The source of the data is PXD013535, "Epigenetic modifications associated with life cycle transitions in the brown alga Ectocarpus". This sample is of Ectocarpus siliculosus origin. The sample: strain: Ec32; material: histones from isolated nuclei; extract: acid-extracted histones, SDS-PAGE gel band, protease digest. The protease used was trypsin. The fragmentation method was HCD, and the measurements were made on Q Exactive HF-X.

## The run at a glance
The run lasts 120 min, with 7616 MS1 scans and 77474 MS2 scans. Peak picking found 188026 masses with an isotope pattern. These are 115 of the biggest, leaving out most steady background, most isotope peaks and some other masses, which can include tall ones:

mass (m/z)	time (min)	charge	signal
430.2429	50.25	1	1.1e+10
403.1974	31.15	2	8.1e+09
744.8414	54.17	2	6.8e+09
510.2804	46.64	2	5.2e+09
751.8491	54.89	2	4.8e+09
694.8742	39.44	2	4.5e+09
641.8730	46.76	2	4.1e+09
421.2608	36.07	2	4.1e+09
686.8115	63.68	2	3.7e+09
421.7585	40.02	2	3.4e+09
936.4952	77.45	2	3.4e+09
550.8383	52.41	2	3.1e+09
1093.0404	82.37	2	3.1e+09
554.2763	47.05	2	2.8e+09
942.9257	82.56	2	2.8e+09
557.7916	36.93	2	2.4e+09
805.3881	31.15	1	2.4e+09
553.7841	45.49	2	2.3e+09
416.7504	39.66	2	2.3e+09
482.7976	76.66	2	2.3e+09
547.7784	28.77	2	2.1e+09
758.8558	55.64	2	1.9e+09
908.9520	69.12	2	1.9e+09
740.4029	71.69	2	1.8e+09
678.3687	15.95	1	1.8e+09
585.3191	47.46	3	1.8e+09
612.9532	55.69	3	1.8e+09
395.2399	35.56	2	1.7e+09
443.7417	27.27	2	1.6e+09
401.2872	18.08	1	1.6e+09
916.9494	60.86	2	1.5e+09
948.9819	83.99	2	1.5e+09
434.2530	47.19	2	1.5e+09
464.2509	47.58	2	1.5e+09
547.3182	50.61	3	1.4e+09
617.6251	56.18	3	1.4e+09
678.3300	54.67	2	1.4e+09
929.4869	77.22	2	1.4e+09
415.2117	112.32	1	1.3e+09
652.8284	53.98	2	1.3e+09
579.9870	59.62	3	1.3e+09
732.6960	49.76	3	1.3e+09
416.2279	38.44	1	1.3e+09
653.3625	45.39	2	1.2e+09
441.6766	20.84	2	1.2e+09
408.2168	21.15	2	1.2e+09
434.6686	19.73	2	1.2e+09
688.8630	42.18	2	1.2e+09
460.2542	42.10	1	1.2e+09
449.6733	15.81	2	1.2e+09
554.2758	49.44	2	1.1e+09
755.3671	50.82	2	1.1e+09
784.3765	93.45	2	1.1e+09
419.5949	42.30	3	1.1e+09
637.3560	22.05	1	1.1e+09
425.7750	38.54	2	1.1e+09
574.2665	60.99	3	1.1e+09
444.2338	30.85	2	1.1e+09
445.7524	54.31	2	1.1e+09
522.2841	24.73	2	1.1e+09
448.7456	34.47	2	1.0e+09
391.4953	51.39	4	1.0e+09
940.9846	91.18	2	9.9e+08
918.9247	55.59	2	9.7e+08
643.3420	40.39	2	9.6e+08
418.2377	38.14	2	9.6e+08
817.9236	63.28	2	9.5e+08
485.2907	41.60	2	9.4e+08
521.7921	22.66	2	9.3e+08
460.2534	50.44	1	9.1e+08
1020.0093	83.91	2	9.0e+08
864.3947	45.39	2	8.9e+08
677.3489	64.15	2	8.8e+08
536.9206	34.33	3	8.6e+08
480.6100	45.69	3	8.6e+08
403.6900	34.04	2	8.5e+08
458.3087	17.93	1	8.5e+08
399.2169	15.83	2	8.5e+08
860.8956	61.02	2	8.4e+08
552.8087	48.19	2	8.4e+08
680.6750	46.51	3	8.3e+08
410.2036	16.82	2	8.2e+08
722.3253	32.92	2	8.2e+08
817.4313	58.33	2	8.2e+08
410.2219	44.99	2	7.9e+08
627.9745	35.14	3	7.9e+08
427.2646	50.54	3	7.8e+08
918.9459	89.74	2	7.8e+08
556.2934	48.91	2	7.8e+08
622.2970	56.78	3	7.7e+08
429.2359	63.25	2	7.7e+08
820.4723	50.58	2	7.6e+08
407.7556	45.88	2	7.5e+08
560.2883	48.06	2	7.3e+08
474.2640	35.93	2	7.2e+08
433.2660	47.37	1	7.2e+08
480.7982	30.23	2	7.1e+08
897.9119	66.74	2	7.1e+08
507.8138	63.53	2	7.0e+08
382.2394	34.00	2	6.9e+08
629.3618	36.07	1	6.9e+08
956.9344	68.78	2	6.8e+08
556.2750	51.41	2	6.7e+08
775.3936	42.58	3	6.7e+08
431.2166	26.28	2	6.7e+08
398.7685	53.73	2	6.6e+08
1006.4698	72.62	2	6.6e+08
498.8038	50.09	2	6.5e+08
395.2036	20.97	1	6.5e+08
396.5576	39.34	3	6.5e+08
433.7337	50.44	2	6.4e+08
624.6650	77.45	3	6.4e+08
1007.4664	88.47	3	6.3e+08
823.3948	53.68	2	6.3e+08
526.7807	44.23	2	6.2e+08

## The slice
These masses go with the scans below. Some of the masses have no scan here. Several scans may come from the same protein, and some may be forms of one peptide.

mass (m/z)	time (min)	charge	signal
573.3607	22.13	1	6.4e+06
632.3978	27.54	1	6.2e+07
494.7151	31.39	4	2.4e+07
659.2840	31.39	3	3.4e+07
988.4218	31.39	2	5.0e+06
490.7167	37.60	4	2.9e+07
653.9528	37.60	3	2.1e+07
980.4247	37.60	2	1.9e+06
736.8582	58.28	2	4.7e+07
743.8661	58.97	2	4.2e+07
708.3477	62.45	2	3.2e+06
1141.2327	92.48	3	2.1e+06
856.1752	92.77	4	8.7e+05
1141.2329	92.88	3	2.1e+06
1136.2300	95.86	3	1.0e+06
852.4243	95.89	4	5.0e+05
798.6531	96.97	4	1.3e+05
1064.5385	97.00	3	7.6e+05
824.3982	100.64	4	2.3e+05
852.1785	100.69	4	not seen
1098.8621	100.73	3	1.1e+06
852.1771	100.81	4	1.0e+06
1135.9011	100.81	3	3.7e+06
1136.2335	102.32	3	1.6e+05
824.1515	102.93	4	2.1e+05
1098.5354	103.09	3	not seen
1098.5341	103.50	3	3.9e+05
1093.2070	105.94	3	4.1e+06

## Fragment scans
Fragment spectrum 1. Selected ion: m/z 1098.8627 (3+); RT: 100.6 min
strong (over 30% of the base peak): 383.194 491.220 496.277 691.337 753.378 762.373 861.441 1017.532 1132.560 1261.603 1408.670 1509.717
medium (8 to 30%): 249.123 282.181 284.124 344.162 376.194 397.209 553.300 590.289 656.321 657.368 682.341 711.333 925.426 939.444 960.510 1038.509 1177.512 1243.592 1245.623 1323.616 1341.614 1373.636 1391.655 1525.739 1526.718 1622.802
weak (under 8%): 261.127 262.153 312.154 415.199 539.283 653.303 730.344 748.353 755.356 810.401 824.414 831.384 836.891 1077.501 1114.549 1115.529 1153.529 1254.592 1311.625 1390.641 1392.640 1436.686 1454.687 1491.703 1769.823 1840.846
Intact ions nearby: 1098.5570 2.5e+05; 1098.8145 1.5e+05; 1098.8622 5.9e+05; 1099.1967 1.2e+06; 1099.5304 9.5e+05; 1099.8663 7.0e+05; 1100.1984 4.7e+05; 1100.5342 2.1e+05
Candidate sequences:
#1 VDPAIGEAGDIDTSLAM[+15.9949]LTFEN[+0.9840]GVVATVDNSR: confident, 99%
Peak labels: 249.12 [internal-TF], 261.13 [internal-M[+15.9949]L], 262.15 [y2], 282.18 [internal-PAI], 284.12 [internal-DPA], 312.15 [b3], 376.19 [y3], 383.19 [b4], 397.21 [internal-DPAI], 491.22 [y4], 496.28 [b5], 539.28 [internal-PAIGEA], 553.30 [b6], 590.29 [y5], 682.34 [b7], 691.34 [y6], 753.38 [b8], 755.36 [y14^2], 762.37 [y7], 810.40 [b9], 861.44 [y8], 925.43 [b10], 960.51 [y9], 1017.53 [y10], 1038.51 [b11], 1114.55 [y11-H2O], 1115.53 [y11-NH3], 1132.56 [y11], 1153.53 [b12], 1243.59 [y12-H2O], 1254.59 [b13], 1261.60 [y12], 1323.62 [b14-H2O], 1341.61 [b14], 1391.66 [y13-NH3], 1408.67 [y13], 1436.69 [b15-H2O], 1491.70 [y14-H2O], 1509.72 [y14], 1525.74 [b16], 1622.80 [y15], 1769.82 [y16]

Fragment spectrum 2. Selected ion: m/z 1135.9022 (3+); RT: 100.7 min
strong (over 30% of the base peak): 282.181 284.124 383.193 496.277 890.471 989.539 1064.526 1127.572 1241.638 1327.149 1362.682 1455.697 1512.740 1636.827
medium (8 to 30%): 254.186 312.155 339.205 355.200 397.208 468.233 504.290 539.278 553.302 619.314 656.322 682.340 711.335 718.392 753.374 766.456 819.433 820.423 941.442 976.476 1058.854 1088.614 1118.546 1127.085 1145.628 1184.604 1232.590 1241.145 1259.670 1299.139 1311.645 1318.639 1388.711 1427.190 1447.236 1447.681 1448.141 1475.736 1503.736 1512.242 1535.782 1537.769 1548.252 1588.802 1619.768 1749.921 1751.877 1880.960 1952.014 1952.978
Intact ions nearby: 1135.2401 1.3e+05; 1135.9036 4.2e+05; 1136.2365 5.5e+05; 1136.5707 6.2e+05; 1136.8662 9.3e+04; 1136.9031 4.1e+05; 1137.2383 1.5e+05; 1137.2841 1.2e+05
Relative to scan 1, this peptide measures about 111.12 Da heavier. The peaks in common include that scan's b3, b4, b5, b6, b7 and b8. Shifted by that mass: scan 1's y16 to 1880.96 (y17 here).
Candidate sequences:
#1 VDPAIGEAGDIDTSLAMLTFENGVVATVDNSRK: confident, 99%
Peak labels: 282.18 [internal-PAI], 284.12 [internal-DPA], 312.16 [b3], 339.21 [internal-PAIG], 355.20 [a4], 383.19 [b4], 397.21 [internal-DPAI], 496.28 [b5], 504.29 [y4], 553.30 [b6], 619.31 [y5], 682.34 [b7], 718.39 [y6], 753.37 [b8], 819.43 [y7], 890.47 [y8], 989.54 [y9], 1088.61 [y10], 1127.09 [y21^2], 1145.63 [y11], 1184.60 [y22^2], 1241.15 [y23^2], 1241.64 [y23^2 M+1], 1259.67 [y12], 1318.64 [y25-NH3^2], 1327.15 [y25^2], 1362.68 [y26^2], 1388.71 [y13], 1427.19 [y27^2], 1455.70 [y28^2], 1503.74 [y29-NH3^2], 1512.24 [y29^2], 1512.74 [y29^2 M+1], 1535.78 [y14], 1636.83 [y15], 1749.92 [y16], 1751.88 [b18-H2O], 1880.96 [y17], 1952.01 [y18]

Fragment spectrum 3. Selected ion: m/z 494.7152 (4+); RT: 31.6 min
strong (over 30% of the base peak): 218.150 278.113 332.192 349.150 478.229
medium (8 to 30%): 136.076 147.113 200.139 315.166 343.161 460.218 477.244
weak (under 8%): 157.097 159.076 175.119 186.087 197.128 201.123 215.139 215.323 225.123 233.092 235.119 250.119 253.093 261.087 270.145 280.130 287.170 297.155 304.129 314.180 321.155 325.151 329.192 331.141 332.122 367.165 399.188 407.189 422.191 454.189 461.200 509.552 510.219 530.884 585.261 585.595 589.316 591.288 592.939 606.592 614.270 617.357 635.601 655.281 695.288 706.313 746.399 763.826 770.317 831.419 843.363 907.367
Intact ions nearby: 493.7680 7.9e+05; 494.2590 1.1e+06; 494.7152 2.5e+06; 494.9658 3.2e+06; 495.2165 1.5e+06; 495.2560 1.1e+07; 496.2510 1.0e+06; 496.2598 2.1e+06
Candidate sequences:
#1 ASGGLHNDM[+15.9949]AVHDFDM[+15.9949]AR: fairly confident, 90%
Peak labels: 159.08 [b2], 175.12 [y1], 329.19 [y3-CH4SO], 422.19 [y7-CH4SO^2], 454.19 [y7^2], 530.88 [y13^3], 591.29 [y5-CH4SO], 606.59 [y16^3], 635.60 [y17^3], 655.28 [y5], 706.31 [y6-CH4SO], 770.32 [y6], 843.36 [y14-H2O^2], 907.37 [y7]

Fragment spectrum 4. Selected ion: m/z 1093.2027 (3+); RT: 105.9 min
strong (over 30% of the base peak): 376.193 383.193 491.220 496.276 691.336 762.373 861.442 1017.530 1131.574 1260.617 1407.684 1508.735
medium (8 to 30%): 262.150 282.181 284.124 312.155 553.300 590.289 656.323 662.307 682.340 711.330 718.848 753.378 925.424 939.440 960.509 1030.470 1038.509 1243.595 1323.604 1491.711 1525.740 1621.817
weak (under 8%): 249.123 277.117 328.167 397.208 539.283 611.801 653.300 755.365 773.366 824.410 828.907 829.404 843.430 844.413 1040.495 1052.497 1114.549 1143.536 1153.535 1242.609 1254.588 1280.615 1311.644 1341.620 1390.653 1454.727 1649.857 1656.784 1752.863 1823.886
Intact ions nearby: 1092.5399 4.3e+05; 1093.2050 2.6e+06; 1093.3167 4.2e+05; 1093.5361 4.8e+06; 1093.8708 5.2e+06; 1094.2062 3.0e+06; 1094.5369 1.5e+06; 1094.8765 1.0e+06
Against scan 2, the neutral mass is about 128.10 Da lighter. The peaks in common include scan 2's b3, b4, b5, b6, b7 and b8. Moved by the same mass: scan 2's y4 to 376.19 (y3 here), y5 to 491.22 (y4 here), y6 to 590.29 (y5 here), y7 to 691.34 (y6 here), y8 to 762.37 (y7 here).
Candidate sequences:
#1 VDPAIGEAGDIDTSLAMLTFENGVVATVDNSR: confident, 99%
Peak labels: 249.12 [internal-TF], 262.15 [y2], 277.12 [internal-FE], 282.18 [internal-PAI], 284.12 [internal-DPA], 312.16 [b3], 376.19 [y3], 383.19 [b4], 397.21 [internal-DPAI], 491.22 [y4], 496.28 [b5], 539.28 [internal-PAIGEA], 553.30 [b6], 590.29 [y5], 682.34 [b7], 691.34 [y6], 753.38 [b8], 762.37 [y7], 843.43 [y8-H2O], 844.41 [y8-NH3], 861.44 [y8], 925.42 [b10], 960.51 [y9], 1017.53 [y10], 1038.51 [b11], 1114.55 [y11-NH3], 1131.57 [y11], 1153.54 [b12], 1242.61 [y12-H2O], 1243.60 [y12-NH3], 1254.59 [b13], 1260.62 [y12], 1323.60 [b14-H2O], 1341.62 [b14], 1390.65 [y13-NH3], 1407.68 [y13], 1491.71 [y14-NH3], 1508.74 [y14], 1525.74 [b16], 1621.82 [y15], 1656.78 [b17], 1752.86 [y16], 1823.89 [y17]

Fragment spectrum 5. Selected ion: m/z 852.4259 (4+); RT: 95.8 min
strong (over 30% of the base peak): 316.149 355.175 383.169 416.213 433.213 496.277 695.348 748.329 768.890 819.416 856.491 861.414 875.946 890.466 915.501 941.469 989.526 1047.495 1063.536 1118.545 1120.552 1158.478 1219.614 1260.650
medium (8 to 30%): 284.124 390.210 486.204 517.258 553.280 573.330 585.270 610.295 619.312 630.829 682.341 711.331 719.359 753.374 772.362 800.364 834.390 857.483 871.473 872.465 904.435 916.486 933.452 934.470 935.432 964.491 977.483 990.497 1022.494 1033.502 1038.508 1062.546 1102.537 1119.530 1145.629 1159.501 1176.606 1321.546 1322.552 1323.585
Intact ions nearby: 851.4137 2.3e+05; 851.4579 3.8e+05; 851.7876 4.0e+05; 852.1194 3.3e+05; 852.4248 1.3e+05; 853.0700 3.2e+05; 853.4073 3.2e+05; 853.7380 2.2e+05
Against scan 2, this peptide measures about 0.99 Da heavier. The peaks in common include that scan's b5, b7, b8, y5, y7, y8, y9 and y11. Shifted by that mass: scan 2's y12 to 1260.65.
Candidate sequences:
#1 VDPAIGEAGDIDTSLAMLTFEN[+0.9840]GVVATVDNSRK: fairly confident, 90%
Peak labels: 284.12 [internal-DPA], 316.15 [internal-TVD], 496.28 [b5], 619.31 [y5], 630.83 [y12^2], 682.34 [b7], 695.35 [y13^2], 753.37 [b8], 768.89 [y14^2], 819.42 [y7], 872.47 [y8-H2O], 875.95 [y16^2], 890.47 [y8], 941.47 [y17^2], 989.53 [y9], 1038.51 [b11], 1118.55 [y21-H2O^2], 1145.63 [y11], 1260.65 [y12], 1323.59 [b14-H2O]

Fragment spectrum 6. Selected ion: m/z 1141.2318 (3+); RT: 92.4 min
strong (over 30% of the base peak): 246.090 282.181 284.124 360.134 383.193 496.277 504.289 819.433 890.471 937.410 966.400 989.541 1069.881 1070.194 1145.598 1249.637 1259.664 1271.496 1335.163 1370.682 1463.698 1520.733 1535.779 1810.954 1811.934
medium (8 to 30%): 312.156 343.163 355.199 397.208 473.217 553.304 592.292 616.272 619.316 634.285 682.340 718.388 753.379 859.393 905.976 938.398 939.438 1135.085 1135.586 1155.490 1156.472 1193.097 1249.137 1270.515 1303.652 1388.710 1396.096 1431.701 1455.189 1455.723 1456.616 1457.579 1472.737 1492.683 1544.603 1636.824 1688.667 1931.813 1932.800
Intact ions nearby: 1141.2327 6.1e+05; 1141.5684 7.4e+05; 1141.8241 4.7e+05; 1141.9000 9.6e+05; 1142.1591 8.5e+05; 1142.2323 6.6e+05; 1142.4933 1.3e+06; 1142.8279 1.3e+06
Compared with scan 2, the neutral mass is about 15.99 Da heavier. Recurring here: that scan's y6, y7, y8, y9, y12, y13, y14 and y15. Shifted by that mass, divided by the ion's charge: scan 2's y21^2 to 1135.09, y23^2 to 1249.14, y25^2 to 1335.16, y26^2 to 1370.68, y28^2 to 1463.70.
Candidate sequences:
#1 VDPAIGEAGDIDTSLAM[+15.9949]LTFENGVVATVDNSRK: confident, 99%
Peak labels: 282.18 [internal-PAI], 284.12 [internal-DPA], 312.16 [b3], 355.20 [a4], 383.19 [b4], 397.21 [internal-DPAI], 496.28 [b5], 504.29 [y4], 553.30 [b6], 619.32 [y5], 682.34 [b7], 718.39 [y6], 753.38 [b8], 819.43 [y7], 890.47 [y8], 989.54 [y9], 1135.09 [y21^2], 1135.59 [y21^2 M+1], 1249.14 [y23^2], 1249.64 [y23^2 M+1], 1259.66 [y12], 1335.16 [y25^2], 1370.68 [y26^2], 1388.71 [y13], 1455.19 [y28-NH3^2], 1463.70 [y28^2], 1535.78 [y14], 1636.82 [y15]

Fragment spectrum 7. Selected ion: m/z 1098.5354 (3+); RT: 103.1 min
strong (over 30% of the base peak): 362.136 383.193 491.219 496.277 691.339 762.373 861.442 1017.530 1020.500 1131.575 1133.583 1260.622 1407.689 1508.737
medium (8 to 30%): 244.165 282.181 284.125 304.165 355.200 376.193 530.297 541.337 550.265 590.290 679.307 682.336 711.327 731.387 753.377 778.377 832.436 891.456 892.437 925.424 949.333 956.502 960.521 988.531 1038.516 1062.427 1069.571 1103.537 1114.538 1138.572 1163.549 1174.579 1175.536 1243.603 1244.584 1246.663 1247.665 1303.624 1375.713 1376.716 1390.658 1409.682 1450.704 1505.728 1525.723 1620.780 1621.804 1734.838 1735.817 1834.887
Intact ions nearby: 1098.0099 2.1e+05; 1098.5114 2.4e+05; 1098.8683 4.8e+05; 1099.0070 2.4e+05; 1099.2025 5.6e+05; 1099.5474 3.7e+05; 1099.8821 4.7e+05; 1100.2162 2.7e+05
Relative to scan 1, the neutral mass is about 0.98 Da lighter. Shared peaks include scan 1's y3, y4, y5, y6, y7, y8, y9 and y10. Moved by the same mass: that scan's y11 to 1131.58, y12 to 1260.62, y13 to 1407.69, y14 to 1508.74, y15 to 1621.80.
Candidate sequences:
#1 VDPAIGEAGDIDTSLAM[+15.9949]LTFENGVVATVDNSR: confident, 99%
Peak labels: 282.18 [internal-PAI], 284.13 [internal-DPA], 355.20 [a4], 376.19 [y3], 383.19 [b4], 491.22 [y4], 496.28 [b5], 590.29 [y5], 682.34 [b7], 691.34 [y6], 753.38 [b8], 762.37 [y7], 861.44 [y8], 925.42 [b10], 960.52 [y9], 1017.53 [y10], 1020.50 [y19^2], 1038.52 [b11], 1114.54 [y11-NH3], 1131.58 [y11], 1243.60 [y12-NH3], 1260.62 [y12], 1390.66 [y13-NH3], 1407.69 [y13], 1508.74 [y14], 1525.72 [b16], 1621.80 [y15]

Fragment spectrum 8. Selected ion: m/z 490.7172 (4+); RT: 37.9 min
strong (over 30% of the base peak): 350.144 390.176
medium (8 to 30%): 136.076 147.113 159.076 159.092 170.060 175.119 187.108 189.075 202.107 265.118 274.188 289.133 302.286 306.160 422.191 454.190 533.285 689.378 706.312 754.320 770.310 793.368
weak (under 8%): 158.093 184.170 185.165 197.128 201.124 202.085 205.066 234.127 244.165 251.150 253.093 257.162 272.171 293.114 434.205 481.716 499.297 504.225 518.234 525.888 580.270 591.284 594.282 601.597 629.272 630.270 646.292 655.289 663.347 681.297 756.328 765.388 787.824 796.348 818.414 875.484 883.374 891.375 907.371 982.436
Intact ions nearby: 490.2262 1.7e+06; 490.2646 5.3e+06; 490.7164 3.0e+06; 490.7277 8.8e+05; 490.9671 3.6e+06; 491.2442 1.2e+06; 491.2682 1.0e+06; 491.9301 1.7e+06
Relative to scan 3, the neutral mass is about 15.99 Da lighter. Recurring here: that scan's b2, y1, y5, y6, y7 and y7^2. Shifted by that mass, divided by the ion's charge: that scan's y17^3 to 630.27.
Candidate sequences:
#1 ASGGLHNDMAVHDFDM[+15.9949]AR: fairly confident, 90%
Peak labels: 158.09 [y1-NH3], 159.08 [b2], 175.12 [y1], 422.19 [y7-CH4SO^2], 454.19 [y7^2], 518.23 [b11-H2O^2], 630.27 [y17^3], 655.29 [y5], 706.31 [y6-CH4SO], 770.31 [y6], 787.82 [y13^2], 883.37 [b9], 907.37 [y7]

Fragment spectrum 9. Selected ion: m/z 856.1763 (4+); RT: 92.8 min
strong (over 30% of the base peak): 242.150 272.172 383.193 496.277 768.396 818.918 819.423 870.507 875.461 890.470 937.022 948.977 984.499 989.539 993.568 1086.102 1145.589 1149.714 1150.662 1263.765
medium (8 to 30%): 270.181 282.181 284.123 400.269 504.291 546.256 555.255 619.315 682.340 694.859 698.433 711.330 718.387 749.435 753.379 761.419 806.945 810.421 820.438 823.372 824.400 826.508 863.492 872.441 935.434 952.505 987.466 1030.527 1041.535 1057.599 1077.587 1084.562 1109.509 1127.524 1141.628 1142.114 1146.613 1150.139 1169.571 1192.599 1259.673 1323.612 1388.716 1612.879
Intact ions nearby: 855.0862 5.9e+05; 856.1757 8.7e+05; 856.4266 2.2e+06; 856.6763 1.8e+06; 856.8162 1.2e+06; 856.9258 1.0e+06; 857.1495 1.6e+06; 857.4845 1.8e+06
Same neutral mass as scan 6, at another charge and at about the same time. The peaks in common include that scan's b8, y4, y5, y6, y8, y9, y12 and y13.
Candidate sequences:
#1 VDPAIGEAGDIDTSLAM[+15.9949]LTFENGVVATVDNSRK: confident, 99%
Peak labels: 242.15 [internal-AIG], 270.18 [internal-VVA], 282.18 [internal-PAI], 284.12 [internal-DPA], 383.19 [b4], 496.28 [b5], 504.29 [y4], 619.32 [y5], 682.34 [b7], 694.86 [y13^2], 718.39 [y6], 753.38 [b8], 768.40 [y14^2], 818.92 [y15^2], 819.42 [y15^2 M+1], 875.46 [y16^2], 890.47 [y8], 948.98 [y17^2], 984.50 [y18^2], 989.54 [y9], 1084.56 [y20^2], 1192.60 [y22^2], 1259.67 [y12], 1323.61 [b14-H2O], 1388.72 [y13]

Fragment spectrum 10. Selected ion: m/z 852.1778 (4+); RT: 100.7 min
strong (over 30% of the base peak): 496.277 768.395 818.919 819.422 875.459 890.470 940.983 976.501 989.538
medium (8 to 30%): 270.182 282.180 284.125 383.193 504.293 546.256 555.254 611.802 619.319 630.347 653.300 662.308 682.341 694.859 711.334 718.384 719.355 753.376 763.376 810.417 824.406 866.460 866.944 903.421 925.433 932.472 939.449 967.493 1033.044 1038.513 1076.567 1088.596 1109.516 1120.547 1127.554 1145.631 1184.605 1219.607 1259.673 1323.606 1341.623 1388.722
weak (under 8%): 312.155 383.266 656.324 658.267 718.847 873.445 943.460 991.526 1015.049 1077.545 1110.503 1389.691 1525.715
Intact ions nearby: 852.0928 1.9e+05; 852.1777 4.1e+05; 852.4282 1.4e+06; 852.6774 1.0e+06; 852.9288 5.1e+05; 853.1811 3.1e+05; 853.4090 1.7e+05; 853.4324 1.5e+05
The same neutral mass as scan 2, in a different charge state and at about the same time. The peaks in common include scan 2's y7, y8, y9, y10, y11, y12, y13 and y22^2.
Candidate sequences:
#1 VDPAIGEAGDIDTSLAMLTFENGVVATVDNSRK: confident, 99%
Peak labels: 270.18 [internal-VVA], 282.18 [internal-PAI], 284.13 [internal-DPA], 312.16 [b3], 383.19 [b4], 496.28 [b5], 504.29 [y4], 619.32 [y5], 630.35 [y12^2], 682.34 [b7], 694.86 [y13^2], 718.38 [y6], 753.38 [b8], 768.40 [y14^2], 810.42 [y15-NH3^2], 818.92 [y15^2], 819.42 [y7], 866.46 [y16-H2O^2], 866.94 [y16-NH3^2], 873.45 [y8-NH3], 875.46 [y16^2], 890.47 [y8], 925.43 [b10], 932.47 [y17-NH3^2], 940.98 [y17^2], 967.49 [y18-H2O^2], 976.50 [y18^2], 989.54 [y9], 1033.04 [y19^2], 1038.51 [b11], 1076.57 [y20^2], 1088.60 [y10], 1145.63 [y11], 1184.61 [y22^2], 1259.67 [y12], 1323.61 [b14-H2O], 1341.62 [b14], 1388.72 [y13], 1525.72 [b16]

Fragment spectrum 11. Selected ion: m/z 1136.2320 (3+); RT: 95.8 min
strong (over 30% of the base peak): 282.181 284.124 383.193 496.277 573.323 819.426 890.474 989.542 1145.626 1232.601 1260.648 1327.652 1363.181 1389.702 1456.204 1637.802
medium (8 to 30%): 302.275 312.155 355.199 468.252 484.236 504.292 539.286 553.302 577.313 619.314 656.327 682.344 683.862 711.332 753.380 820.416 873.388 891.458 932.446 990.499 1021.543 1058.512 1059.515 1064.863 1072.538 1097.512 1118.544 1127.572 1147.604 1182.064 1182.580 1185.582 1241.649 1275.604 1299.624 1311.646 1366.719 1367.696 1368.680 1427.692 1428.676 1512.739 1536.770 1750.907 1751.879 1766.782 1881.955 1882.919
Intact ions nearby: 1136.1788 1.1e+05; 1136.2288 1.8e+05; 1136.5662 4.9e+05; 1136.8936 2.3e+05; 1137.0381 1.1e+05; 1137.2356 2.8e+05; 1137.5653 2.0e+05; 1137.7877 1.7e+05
The same neutral mass as scan 5, at another charge and at about the same time. The peaks in common include that scan's b7, b8, y5, y7, y8, y9, y11 and y12.
Candidate sequences:
#1 VDPAIGEAGDIDTSLAMLTFEN[+0.9840]GVVATVDNSRK: confident, 99%
Peak labels: 282.18 [internal-PAI], 284.12 [internal-DPA], 312.16 [b3], 355.20 [a4], 383.19 [b4], 496.28 [b5], 504.29 [y4], 539.29 [internal-PAIGEA], 553.30 [b6], 573.32 [y11^2], 619.31 [y5], 682.34 [b7], 753.38 [b8], 819.43 [y7], 890.47 [y8], 989.54 [y9], 1064.86 [y31^3], 1127.57 [y21^2], 1145.63 [y11], 1232.60 [y23-H2O^2], 1241.65 [y23^2], 1260.65 [y12], 1327.65 [y25^2], 1363.18 [y26^2], 1389.70 [y13], 1427.69 [y27^2], 1456.20 [y28^2], 1512.74 [y29^2], 1536.77 [y14], 1637.80 [y15], 1750.91 [y16], 1751.88 [b18-H2O], 1881.96 [y17]

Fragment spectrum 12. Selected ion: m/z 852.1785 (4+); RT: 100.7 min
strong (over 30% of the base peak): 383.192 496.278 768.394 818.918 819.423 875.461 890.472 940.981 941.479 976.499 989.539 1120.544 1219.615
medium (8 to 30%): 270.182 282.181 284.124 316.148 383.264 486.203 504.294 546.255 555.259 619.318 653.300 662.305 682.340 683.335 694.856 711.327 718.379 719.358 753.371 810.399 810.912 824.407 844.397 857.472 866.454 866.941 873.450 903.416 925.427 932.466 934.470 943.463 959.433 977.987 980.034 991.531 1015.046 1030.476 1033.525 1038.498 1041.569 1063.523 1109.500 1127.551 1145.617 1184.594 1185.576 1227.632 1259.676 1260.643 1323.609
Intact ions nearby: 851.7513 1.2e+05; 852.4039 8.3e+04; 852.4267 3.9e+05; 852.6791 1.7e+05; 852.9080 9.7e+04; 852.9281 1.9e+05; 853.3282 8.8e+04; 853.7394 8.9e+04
The same neutral mass as scan 2, at another charge and at about the same time. Recurring here: that scan's y5, y6, y7, y8, y9, y11, y12 and y22^2.
Candidate sequences:
#1 VDPAIGEAGDIDTSLAMLTFENGVVATVDNSRK: confident, 99%
Peak labels: 270.18 [internal-VVA], 282.18 [internal-PAI], 284.12 [internal-DPA], 316.15 [internal-TVD], 383.19 [b4], 496.28 [b5], 504.29 [y4], 619.32 [y5], 682.34 [b7], 694.86 [y13^2], 718.38 [y6], 753.37 [b8], 768.39 [y14^2], 810.40 [b9], 818.92 [y15^2], 819.42 [y7], 866.45 [y16-H2O^2], 866.94 [y16-NH3^2], 873.45 [y8-NH3], 875.46 [y16^2], 890.47 [y8], 925.43 [b10], 932.47 [y17-NH3^2], 940.98 [y17^2], 941.48 [y17^2 M+1], 976.50 [y18^2], 989.54 [y9], 1038.50 [b11], 1145.62 [y11], 1184.59 [y22^2], 1259.68 [y12], 1323.61 [b14-H2O]

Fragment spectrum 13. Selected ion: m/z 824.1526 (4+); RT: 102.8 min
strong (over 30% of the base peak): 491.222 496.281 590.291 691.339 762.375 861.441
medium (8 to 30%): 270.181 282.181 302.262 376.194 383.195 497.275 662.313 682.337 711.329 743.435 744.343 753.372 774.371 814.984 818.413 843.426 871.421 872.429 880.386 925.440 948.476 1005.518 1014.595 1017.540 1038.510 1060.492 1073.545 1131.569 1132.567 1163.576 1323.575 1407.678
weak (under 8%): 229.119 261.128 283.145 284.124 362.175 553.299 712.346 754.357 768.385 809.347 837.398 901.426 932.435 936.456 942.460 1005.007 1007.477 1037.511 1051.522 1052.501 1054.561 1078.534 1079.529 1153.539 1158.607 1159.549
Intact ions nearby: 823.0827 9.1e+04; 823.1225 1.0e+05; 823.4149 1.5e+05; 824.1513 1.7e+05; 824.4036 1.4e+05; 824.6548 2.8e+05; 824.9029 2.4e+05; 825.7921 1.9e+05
The same neutral mass as scan 7, at another charge and at about the same time. The peaks in common include that scan's y4, y5, y6, y7, y8, y10, y11 and y13.
Candidate sequences:
#1 VDPAIGEAGDIDTSLAM[+15.9949]LTFENGVVATVDNSR: confident, 99%
Peak labels: 229.12 [internal-DI], 261.13 [internal-M[+15.9949]L], 270.18 [internal-VVA], 282.18 [internal-PAI], 284.12 [internal-DPA], 362.18 [internal-M[+15.9949]LT], 376.19 [y3], 383.20 [b4], 491.22 [y4], 496.28 [b5], 553.30 [b6], 590.29 [y5], 682.34 [b7], 691.34 [y6], 753.37 [b8], 762.38 [y7], 843.43 [y8-H2O], 861.44 [y8], 925.44 [b10], 1017.54 [y10], 1038.51 [b11], 1131.57 [y11], 1132.57 [y11 M+1], 1153.54 [b12], 1407.68 [y13]

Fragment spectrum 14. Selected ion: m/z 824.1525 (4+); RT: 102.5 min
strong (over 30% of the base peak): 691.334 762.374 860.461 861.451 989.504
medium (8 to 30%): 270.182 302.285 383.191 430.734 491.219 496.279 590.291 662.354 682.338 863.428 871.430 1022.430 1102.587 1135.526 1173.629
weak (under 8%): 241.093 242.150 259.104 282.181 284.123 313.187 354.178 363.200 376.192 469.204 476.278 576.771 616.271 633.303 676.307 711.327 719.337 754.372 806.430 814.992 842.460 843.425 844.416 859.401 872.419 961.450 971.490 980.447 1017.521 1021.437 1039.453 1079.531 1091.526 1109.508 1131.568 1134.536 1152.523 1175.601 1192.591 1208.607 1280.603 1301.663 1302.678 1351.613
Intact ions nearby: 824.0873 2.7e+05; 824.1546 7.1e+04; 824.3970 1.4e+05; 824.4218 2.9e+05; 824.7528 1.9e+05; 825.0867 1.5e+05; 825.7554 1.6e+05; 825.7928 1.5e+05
The same precursor as scan 13 and at about the same time. Shared peaks include scan 13's y3, y4, y5, y6, y7, y8, y10 and y11.
Candidate sequences:
#1 VDPAIGEAGDIDTSLAM[+15.9949]LTFENGVVATVDNSR: fairly confident, 90%
Peak labels: 242.15 [internal-AIG], 270.18 [internal-VVA], 282.18 [internal-PAI], 284.12 [internal-DPA], 376.19 [y3], 383.19 [b4], 491.22 [y4], 496.28 [b5], 590.29 [y5], 682.34 [b7], 691.33 [y6], 762.37 [y7], 843.43 [y8-H2O], 844.42 [y8-NH3], 861.45 [y8], 1017.52 [y10], 1131.57 [y11], 1135.53 [b12-H2O]

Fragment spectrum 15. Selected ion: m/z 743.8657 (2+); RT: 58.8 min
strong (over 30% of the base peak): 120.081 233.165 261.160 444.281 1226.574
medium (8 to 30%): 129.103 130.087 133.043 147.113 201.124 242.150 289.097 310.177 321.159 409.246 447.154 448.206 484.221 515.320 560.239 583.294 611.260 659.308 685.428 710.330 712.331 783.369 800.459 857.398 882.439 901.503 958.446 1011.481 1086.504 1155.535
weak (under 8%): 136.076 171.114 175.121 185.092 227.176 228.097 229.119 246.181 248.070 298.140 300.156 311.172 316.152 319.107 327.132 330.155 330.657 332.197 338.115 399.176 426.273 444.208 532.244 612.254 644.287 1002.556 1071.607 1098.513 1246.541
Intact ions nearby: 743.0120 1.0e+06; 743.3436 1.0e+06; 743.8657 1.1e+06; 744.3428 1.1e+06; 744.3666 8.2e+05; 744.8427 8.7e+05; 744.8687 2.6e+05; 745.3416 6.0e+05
Candidate sequences:
#1 FLAGSEVAEVYC[+71.0371]K: fairly confident, 90%
Peak labels: 120.08 [immonium F], 129.10 [y1-H2O], 130.09 [y1-NH3], 136.08 [immonium Y], 147.11 [y1], 171.11 [internal-VA], 201.12 [internal-EV-CO], 229.12 [internal-EV], 233.17 [a2], 242.15 [internal-LAG], 261.16 [b2], 298.14 [internal-SEV-H2O], 300.16 [internal-EVA], 316.15 [internal-SEV], 321.16 [y2], 332.20 [b3], 338.12 [internal-YC[+71.0371]], 484.22 [y3], 583.29 [y4], 712.33 [y5], 783.37 [y6], 882.44 [y7], 1011.48 [y8], 1098.51 [y9], 1155.54 [y10], 1226.57 [y11]

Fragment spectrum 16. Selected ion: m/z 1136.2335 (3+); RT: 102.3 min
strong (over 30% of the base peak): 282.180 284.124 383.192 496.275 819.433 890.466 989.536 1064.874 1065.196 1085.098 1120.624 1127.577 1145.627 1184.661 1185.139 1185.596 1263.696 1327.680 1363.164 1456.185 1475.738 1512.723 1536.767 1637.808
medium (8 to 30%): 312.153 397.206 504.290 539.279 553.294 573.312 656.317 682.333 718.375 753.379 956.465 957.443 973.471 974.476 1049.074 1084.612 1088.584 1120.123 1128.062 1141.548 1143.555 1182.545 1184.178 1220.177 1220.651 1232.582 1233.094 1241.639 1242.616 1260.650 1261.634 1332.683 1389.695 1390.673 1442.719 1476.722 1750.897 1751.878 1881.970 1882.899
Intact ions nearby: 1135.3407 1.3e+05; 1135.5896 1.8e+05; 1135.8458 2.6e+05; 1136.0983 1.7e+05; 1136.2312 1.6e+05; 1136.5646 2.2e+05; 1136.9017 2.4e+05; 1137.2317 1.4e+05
The same neutral mass as scan 5, at another charge, but 7 min later. Recurring here: scan 5's b5, b7, b8, y7, y8, y9, y11 and y12.
Candidate sequences:
#1 VDPAIGEAGDIDTSLAMLTFEN[+0.9840]GVVATVDNSRK: confident, 99%
Peak labels: 282.18 [internal-PAI], 284.12 [internal-DPA], 312.15 [b3], 383.19 [b4], 397.21 [internal-DPAI], 496.28 [b5], 504.29 [y4], 539.28 [internal-PAIGEA], 553.29 [b6], 573.31 [y11^2], 682.33 [b7], 718.38 [y6], 753.38 [b8], 819.43 [y7], 890.47 [y8], 989.54 [y9], 1088.58 [y10], 1127.58 [y21^2], 1145.63 [y11], 1233.09 [y23-NH3^2], 1241.64 [y23^2], 1260.65 [y12], 1363.16 [y26^2], 1389.70 [y13], 1456.19 [y28^2], 1512.72 [y29^2], 1536.77 [y14], 1637.81 [y15], 1750.90 [y16], 1751.88 [b18-H2O], 1881.97 [y17]

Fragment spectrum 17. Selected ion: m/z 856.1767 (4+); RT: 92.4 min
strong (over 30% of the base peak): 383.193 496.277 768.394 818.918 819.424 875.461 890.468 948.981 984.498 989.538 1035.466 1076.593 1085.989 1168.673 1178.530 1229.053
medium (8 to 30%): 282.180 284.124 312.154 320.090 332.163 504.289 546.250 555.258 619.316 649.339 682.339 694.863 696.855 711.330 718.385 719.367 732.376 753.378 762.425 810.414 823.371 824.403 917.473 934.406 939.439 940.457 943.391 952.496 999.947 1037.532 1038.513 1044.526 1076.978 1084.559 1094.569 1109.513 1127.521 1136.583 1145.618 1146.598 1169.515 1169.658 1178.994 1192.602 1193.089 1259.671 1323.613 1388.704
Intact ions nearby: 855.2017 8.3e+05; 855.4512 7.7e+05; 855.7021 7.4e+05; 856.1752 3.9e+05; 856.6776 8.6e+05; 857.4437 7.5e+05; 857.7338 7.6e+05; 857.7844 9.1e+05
Same precursor as scan 9 and at about the same time. The peaks in common include that scan's y13^2, y14^2, y15^2, y16^2, y17^2, y18^2, y20^2 and y22^2.
Candidate sequences:
#1 VDPAIGEAGDIDTSLAM[+15.9949]LTFENGVVATVDNSRK: confident, 99%
Peak labels: 282.18 [internal-PAI], 284.12 [internal-DPA], 312.15 [b3], 332.16 [internal-LAM[+15.9949]], 383.19 [b4], 496.28 [b5], 504.29 [y4], 619.32 [y5], 682.34 [b7], 694.86 [y13^2], 718.39 [y6], 753.38 [b8], 768.39 [y14^2], 818.92 [y15^2], 819.42 [y7], 875.46 [y16^2], 890.47 [y8], 940.46 [y17-NH3^2], 948.98 [y17^2], 952.50 [y18-CH4SO^2], 984.50 [y18^2], 989.54 [y9], 1038.51 [b11], 1084.56 [y20^2], 1145.62 [y11], 1192.60 [y22^2], 1259.67 [y12], 1323.61 [b14-H2O], 1388.70 [y13]

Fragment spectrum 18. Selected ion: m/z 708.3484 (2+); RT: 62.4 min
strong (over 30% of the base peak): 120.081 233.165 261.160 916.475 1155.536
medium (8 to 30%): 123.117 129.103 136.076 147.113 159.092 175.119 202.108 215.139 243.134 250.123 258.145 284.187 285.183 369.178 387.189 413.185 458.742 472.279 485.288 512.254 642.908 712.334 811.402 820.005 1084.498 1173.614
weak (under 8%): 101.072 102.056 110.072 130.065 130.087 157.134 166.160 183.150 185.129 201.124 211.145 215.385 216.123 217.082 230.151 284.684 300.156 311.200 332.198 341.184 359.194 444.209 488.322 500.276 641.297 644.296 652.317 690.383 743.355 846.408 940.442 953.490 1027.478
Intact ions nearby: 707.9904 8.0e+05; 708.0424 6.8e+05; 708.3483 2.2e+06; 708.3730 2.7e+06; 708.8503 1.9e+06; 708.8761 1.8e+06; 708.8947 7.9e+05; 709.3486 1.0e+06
Relative to scan 15, this peptide measures about 71.03 Da lighter. Shared peaks include scan 15's b2, b3 and y1. Moved by the same mass: scan 15's y2 to 250.12, y3 to 413.19, y4 to 512.25, y5 to 641.30, y6 to 712.33.
Candidate sequences:
#1 FLAGSEVAEVYCK: confident, 99%
Peak labels: 102.06 [immonium E], 120.08 [immonium F], 129.10 [y1-H2O], 130.09 [y1-NH3], 136.08 [immonium Y], 147.11 [y1], 157.13 [internal-LA-CO], 185.13 [internal-LA], 217.08 [internal-SE], 233.17 [a2], 250.12 [y2], 261.16 [b2], 300.16 [internal-EVA], 332.20 [b3], 387.19 [internal-SEVA], 413.19 [y3], 512.25 [y4], 641.30 [y5], 712.33 [y6], 811.40 [y7], 940.44 [y8], 1027.48 [y9], 1084.50 [y10], 1155.54 [y11]

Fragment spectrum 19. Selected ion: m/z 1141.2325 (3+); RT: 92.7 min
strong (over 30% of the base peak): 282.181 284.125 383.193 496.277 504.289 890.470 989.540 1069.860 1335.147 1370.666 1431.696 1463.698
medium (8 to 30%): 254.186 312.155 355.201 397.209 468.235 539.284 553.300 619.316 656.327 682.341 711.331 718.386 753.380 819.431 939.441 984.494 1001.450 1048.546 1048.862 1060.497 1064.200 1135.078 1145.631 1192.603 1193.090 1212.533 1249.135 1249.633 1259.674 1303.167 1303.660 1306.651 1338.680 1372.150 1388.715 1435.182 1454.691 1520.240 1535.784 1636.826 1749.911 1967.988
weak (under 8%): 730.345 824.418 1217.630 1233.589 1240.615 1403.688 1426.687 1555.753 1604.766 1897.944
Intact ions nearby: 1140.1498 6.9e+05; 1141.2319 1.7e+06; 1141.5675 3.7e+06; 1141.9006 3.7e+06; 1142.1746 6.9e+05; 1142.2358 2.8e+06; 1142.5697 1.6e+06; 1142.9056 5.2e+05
The same neutral mass as scan 9, in a different charge state and at about the same time. Recurring here: scan 9's y5, y6, y8, y9, y12, y13, y18^2 and y22^2.
Candidate sequences:
#1 VDPAIGEAGDIDTSLAM[+15.9949]LTFENGVVATVDNSRK: confident, 99%
Peak labels: 282.18 [internal-PAI], 284.13 [internal-DPA], 312.16 [b3], 355.20 [a4], 383.19 [b4], 397.21 [internal-DPAI], 496.28 [b5], 504.29 [y4], 539.28 [internal-PAIGEA], 553.30 [b6], 619.32 [y5], 682.34 [b7], 718.39 [y6], 753.38 [b8], 819.43 [y7], 890.47 [y8], 984.49 [y18^2], 989.54 [y9], 1069.86 [y31^3], 1135.08 [y21^2], 1145.63 [y11], 1192.60 [y22^2], 1240.62 [y23-NH3^2], 1249.14 [y23^2], 1249.63 [y23^2 M+1], 1259.67 [y12], 1303.17 [y25-CH4SO^2], 1303.66 [y25-CH4SO^2 M+1], 1306.65 [y24^2], 1335.15 [y25^2], 1338.68 [y26-CH4SO^2], 1370.67 [y26^2], 1388.72 [y13], 1426.69 [y27-NH3^2], 1435.18 [y27^2], 1454.69 [b15], 1463.70 [y28^2], 1520.24 [y29^2], 1535.78 [y14], 1555.75 [y30^2], 1636.83 [y15], 1749.91 [y16], 1967.99 [y18]

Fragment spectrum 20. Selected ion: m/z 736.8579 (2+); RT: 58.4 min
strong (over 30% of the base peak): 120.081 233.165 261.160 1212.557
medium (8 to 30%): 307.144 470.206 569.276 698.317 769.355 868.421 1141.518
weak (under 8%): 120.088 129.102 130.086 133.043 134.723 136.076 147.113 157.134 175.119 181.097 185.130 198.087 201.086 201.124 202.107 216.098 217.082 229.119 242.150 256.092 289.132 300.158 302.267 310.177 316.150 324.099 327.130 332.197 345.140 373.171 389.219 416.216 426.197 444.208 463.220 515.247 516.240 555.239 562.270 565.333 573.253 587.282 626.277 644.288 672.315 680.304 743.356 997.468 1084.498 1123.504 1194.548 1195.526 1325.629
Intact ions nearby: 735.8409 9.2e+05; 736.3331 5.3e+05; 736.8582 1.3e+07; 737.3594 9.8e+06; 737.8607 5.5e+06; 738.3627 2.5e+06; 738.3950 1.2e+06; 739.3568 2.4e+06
Relative to scan 18, the neutral mass is about 57.02 Da heavier. The peaks in common include scan 18's b2, b3 and y1. Moved by the same mass: that scan's y2 to 307.14, y3 to 470.21, y4 to 569.28, y5 to 698.32, y6 to 769.36.
Candidate sequences:
#1 FLAGSEVAEVYC[+57.0215]K: confident, 99%
Peak labels: 120.08 [immonium F], 129.10 [y1-H2O], 130.09 [y1-NH3], 133.04 [immonium C(cam)], 136.08 [immonium Y], 147.11 [y1], 157.13 [internal-LA-CO], 185.13 [internal-LA], 198.09 [internal-AGS-H2O], 201.09 [internal-AE], 201.12 [internal-EV-CO], 216.10 [internal-AGS], 217.08 [internal-SE], 229.12 [internal-EV], 233.17 [a2], 242.15 [internal-LAG], 261.16 [b2], 289.13 [y2-H2O], 300.16 [internal-EVA], 307.14 [y2], 316.15 [internal-SEV], 324.10 [internal-YC[+57.0215]], 332.20 [b3], 345.14 [internal-AGSE], 373.17 [internal-GSEV], 389.22 [b4], 463.22 [internal-AEVY], 470.21 [y3], 569.28 [y4], 587.28 [b6-H2O], 680.30 [y5-H2O], 698.32 [y5], 769.36 [y6], 868.42 [y7], 997.47 [y8], 1084.50 [y9], 1123.50 [y10-H2O], 1141.52 [y10], 1194.55 [y11-H2O], 1195.53 [y11-NH3], 1212.56 [y11], 1325.63 [y12]

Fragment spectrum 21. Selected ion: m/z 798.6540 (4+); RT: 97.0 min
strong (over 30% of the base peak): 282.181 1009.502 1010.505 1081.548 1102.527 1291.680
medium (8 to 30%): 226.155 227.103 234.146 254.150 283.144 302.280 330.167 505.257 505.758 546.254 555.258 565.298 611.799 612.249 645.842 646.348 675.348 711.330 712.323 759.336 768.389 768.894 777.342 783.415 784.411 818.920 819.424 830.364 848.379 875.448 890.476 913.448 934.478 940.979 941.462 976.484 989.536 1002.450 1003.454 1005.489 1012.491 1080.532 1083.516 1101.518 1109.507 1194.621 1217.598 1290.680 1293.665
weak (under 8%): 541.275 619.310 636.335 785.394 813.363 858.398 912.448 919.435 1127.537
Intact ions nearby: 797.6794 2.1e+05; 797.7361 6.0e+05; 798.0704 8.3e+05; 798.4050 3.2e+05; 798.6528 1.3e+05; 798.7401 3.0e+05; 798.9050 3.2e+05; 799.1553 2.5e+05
Compared with scan 10, this peptide measures about 214.10 Da lighter. Recurring here: scan 10's y7, y8, y9, y14^2, y15^2, y16^2, y17^2 and y18^2. Shifted by that mass: that scan's b5 to 282.18 (b3 here), b10 to 711.33 (b8 here), b14 to 1127.54 (b12 here).
Candidate sequences:
#1 PAIGEAGDIDTSLAMLTFENGVVATVDNSRK: fairly confident, 90%
Peak labels: 282.18 [b3], 619.31 [y5], 711.33 [b8], 768.39 [y14^2], 768.89 [y14^2 M+1], 818.92 [y15^2], 819.42 [y7], 875.45 [y16^2], 890.48 [y8], 940.98 [y17^2], 976.48 [y18^2], 989.54 [y9], 1109.51 [b12-H2O], 1127.54 [b12]

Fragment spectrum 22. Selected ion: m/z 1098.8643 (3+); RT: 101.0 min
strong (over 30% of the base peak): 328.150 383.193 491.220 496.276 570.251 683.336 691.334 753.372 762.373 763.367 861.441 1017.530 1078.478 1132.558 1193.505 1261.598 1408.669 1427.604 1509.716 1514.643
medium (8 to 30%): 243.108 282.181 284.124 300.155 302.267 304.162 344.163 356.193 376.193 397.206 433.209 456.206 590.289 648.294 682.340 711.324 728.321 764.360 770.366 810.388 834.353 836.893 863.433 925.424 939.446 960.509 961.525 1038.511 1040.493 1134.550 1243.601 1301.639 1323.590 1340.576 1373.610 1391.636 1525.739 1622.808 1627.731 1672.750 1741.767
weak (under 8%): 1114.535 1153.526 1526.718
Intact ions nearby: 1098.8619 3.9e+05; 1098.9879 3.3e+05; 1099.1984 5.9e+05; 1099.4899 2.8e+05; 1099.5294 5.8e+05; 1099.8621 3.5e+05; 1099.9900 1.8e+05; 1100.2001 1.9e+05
The same precursor as scan 1 and at about the same time. The peaks in common include scan 1's y8, y9, y10, y11, y12, y13, y14 and y15.
Candidate sequences:
#1 VDPAIGEAGDIDTSLAM[+15.9949]LTFEN[+0.9840]GVVATVDNSR: confident, 99%
Peak labels: 282.18 [internal-PAI], 284.12 [internal-DPA], 300.16 [internal-IGE], 376.19 [y3], 383.19 [b4], 397.21 [internal-DPAI], 433.21 [internal-AM[+15.9949]LT], 491.22 [y4], 496.28 [b5], 590.29 [y5], 682.34 [b7], 691.33 [y6], 753.37 [b8], 762.37 [y7], 861.44 [y8], 925.42 [b10], 960.51 [y9], 1017.53 [y10], 1038.51 [b11], 1132.56 [y11], 1153.53 [b12], 1243.60 [y12-H2O], 1261.60 [y12], 1391.64 [y13-NH3], 1408.67 [y13], 1509.72 [y14], 1525.74 [b16], 1622.81 [y15]

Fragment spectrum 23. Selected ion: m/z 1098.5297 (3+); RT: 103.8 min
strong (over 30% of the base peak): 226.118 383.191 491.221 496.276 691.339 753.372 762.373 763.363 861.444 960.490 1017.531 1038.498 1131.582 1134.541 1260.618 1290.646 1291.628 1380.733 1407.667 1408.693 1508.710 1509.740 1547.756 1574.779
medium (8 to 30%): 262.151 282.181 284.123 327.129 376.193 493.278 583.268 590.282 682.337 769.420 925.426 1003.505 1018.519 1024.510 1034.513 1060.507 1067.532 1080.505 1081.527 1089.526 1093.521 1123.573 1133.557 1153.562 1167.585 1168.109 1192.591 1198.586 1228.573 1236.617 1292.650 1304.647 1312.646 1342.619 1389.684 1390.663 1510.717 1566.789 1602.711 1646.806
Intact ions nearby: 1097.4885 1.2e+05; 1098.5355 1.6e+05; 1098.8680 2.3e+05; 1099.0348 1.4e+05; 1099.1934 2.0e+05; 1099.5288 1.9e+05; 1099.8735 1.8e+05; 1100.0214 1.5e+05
Same neutral mass as scan 14, in a different charge state. Recurring here: scan 14's y3, y4, y5, y6, y7, y8, y10 and y11.
Candidate sequences:
#1 VDPAIGEAGDIDTSLAM[+15.9949]LTFENGVVATVDNSR: confident, 99%
Peak labels: 262.15 [y2], 282.18 [internal-PAI], 284.12 [internal-DPA], 376.19 [y3], 383.19 [b4], 491.22 [y4], 496.28 [b5], 590.28 [y5], 682.34 [b7], 691.34 [y6], 753.37 [b8], 762.37 [y7], 861.44 [y8], 925.43 [b10], 1017.53 [y10], 1038.50 [b11], 1131.58 [y11], 1260.62 [y12], 1389.68 [y13-H2O], 1390.66 [y13-NH3], 1407.67 [y13], 1508.71 [y14]

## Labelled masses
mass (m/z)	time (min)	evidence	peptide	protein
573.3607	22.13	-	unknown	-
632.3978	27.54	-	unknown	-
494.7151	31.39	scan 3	ASGGLHNDM[+15.9949]AVHDFDM[+15.9949]AR	Inositol 2-dehydrogenase (D8LIK6)
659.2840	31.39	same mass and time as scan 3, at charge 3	ASGGLHNDM[+15.9949]AVHDFDM[+15.9949]AR	Inositol 2-dehydrogenase (D8LIK6)
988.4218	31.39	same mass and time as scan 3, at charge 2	ASGGLHNDM[+15.9949]AVHDFDM[+15.9949]AR	Inositol 2-dehydrogenase (D8LIK6)
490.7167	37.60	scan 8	ASGGLHNDMAVHDFDM[+15.9949]AR	Inositol 2-dehydrogenase (D8LIK6)
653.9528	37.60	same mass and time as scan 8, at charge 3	ASGGLHNDMAVHDFDM[+15.9949]AR	Inositol 2-dehydrogenase (D8LIK6)
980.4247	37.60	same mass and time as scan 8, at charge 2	ASGGLHNDMAVHDFDM[+15.9949]AR	Inositol 2-dehydrogenase (D8LIK6)
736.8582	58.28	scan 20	FLAGSEVAEVYC[+57.0215]K	Inositol 2-dehydrogenase (D8LIK6)
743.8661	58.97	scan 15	FLAGSEVAEVYC[+71.0371]K	Inositol 2-dehydrogenase (D8LIK6)
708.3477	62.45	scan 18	FLAGSEVAEVYCK	Inositol 2-dehydrogenase (D8LIK6)
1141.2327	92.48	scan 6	VDPAIGEAGDIDTSLAM[+15.9949]LTFENGVVATVDNSRK	Inositol 2-dehydrogenase (D8LIK6)
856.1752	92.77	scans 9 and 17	VDPAIGEAGDIDTSLAM[+15.9949]LTFENGVVATVDNSRK	Inositol 2-dehydrogenase (D8LIK6)
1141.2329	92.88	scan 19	VDPAIGEAGDIDTSLAM[+15.9949]LTFENGVVATVDNSRK	Inositol 2-dehydrogenase (D8LIK6)
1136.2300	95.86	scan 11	VDPAIGEAGDIDTSLAMLTFEN[+0.9840]GVVATVDNSRK	Inositol 2-dehydrogenase (D8LIK6)
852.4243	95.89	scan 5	VDPAIGEAGDIDTSLAMLTFEN[+0.9840]GVVATVDNSRK	Inositol 2-dehydrogenase (D8LIK6)
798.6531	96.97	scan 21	PAIGEAGDIDTSLAMLTFENGVVATVDNSRK	Inositol 2-dehydrogenase (D8LIK6)
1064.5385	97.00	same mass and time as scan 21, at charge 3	PAIGEAGDIDTSLAMLTFENGVVATVDNSRK	Inositol 2-dehydrogenase (D8LIK6)
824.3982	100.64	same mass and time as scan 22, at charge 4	VDPAIGEAGDIDTSLAM[+15.9949]LTFEN[+0.9840]GVVATVDNSR	Inositol 2-dehydrogenase (D8LIK6)
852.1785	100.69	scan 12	VDPAIGEAGDIDTSLAMLTFENGVVATVDNSRK	Inositol 2-dehydrogenase (D8LIK6)
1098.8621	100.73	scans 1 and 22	VDPAIGEAGDIDTSLAM[+15.9949]LTFEN[+0.9840]GVVATVDNSR	Inositol 2-dehydrogenase (D8LIK6)
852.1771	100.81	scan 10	VDPAIGEAGDIDTSLAMLTFENGVVATVDNSRK	Inositol 2-dehydrogenase (D8LIK6)
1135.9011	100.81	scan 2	VDPAIGEAGDIDTSLAMLTFENGVVATVDNSRK	Inositol 2-dehydrogenase (D8LIK6)
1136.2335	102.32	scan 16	VDPAIGEAGDIDTSLAMLTFEN[+0.9840]GVVATVDNSRK	Inositol 2-dehydrogenase (D8LIK6)
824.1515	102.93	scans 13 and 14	VDPAIGEAGDIDTSLAM[+15.9949]LTFENGVVATVDNSR	Inositol 2-dehydrogenase (D8LIK6)
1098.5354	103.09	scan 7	VDPAIGEAGDIDTSLAM[+15.9949]LTFENGVVATVDNSR	Inositol 2-dehydrogenase (D8LIK6)
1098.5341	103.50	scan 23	VDPAIGEAGDIDTSLAM[+15.9949]LTFENGVVATVDNSR	Inositol 2-dehydrogenase (D8LIK6)
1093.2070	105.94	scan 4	VDPAIGEAGDIDTSLAMLTFENGVVATVDNSR	Inositol 2-dehydrogenase (D8LIK6)

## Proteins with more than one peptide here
- Scans 1, 2, 3, 4, 5, 6, 7, 8, 9, 10, 11, 12, 13, 14, 15, 16, 17, 18, 19, 20, 21, 22 and 23: 5 peptides of Inositol 2-dehydrogenase (Esi_0022_0162, D8LIK6). These scans cover residues 167-197 and 202-234 of its 337 residues.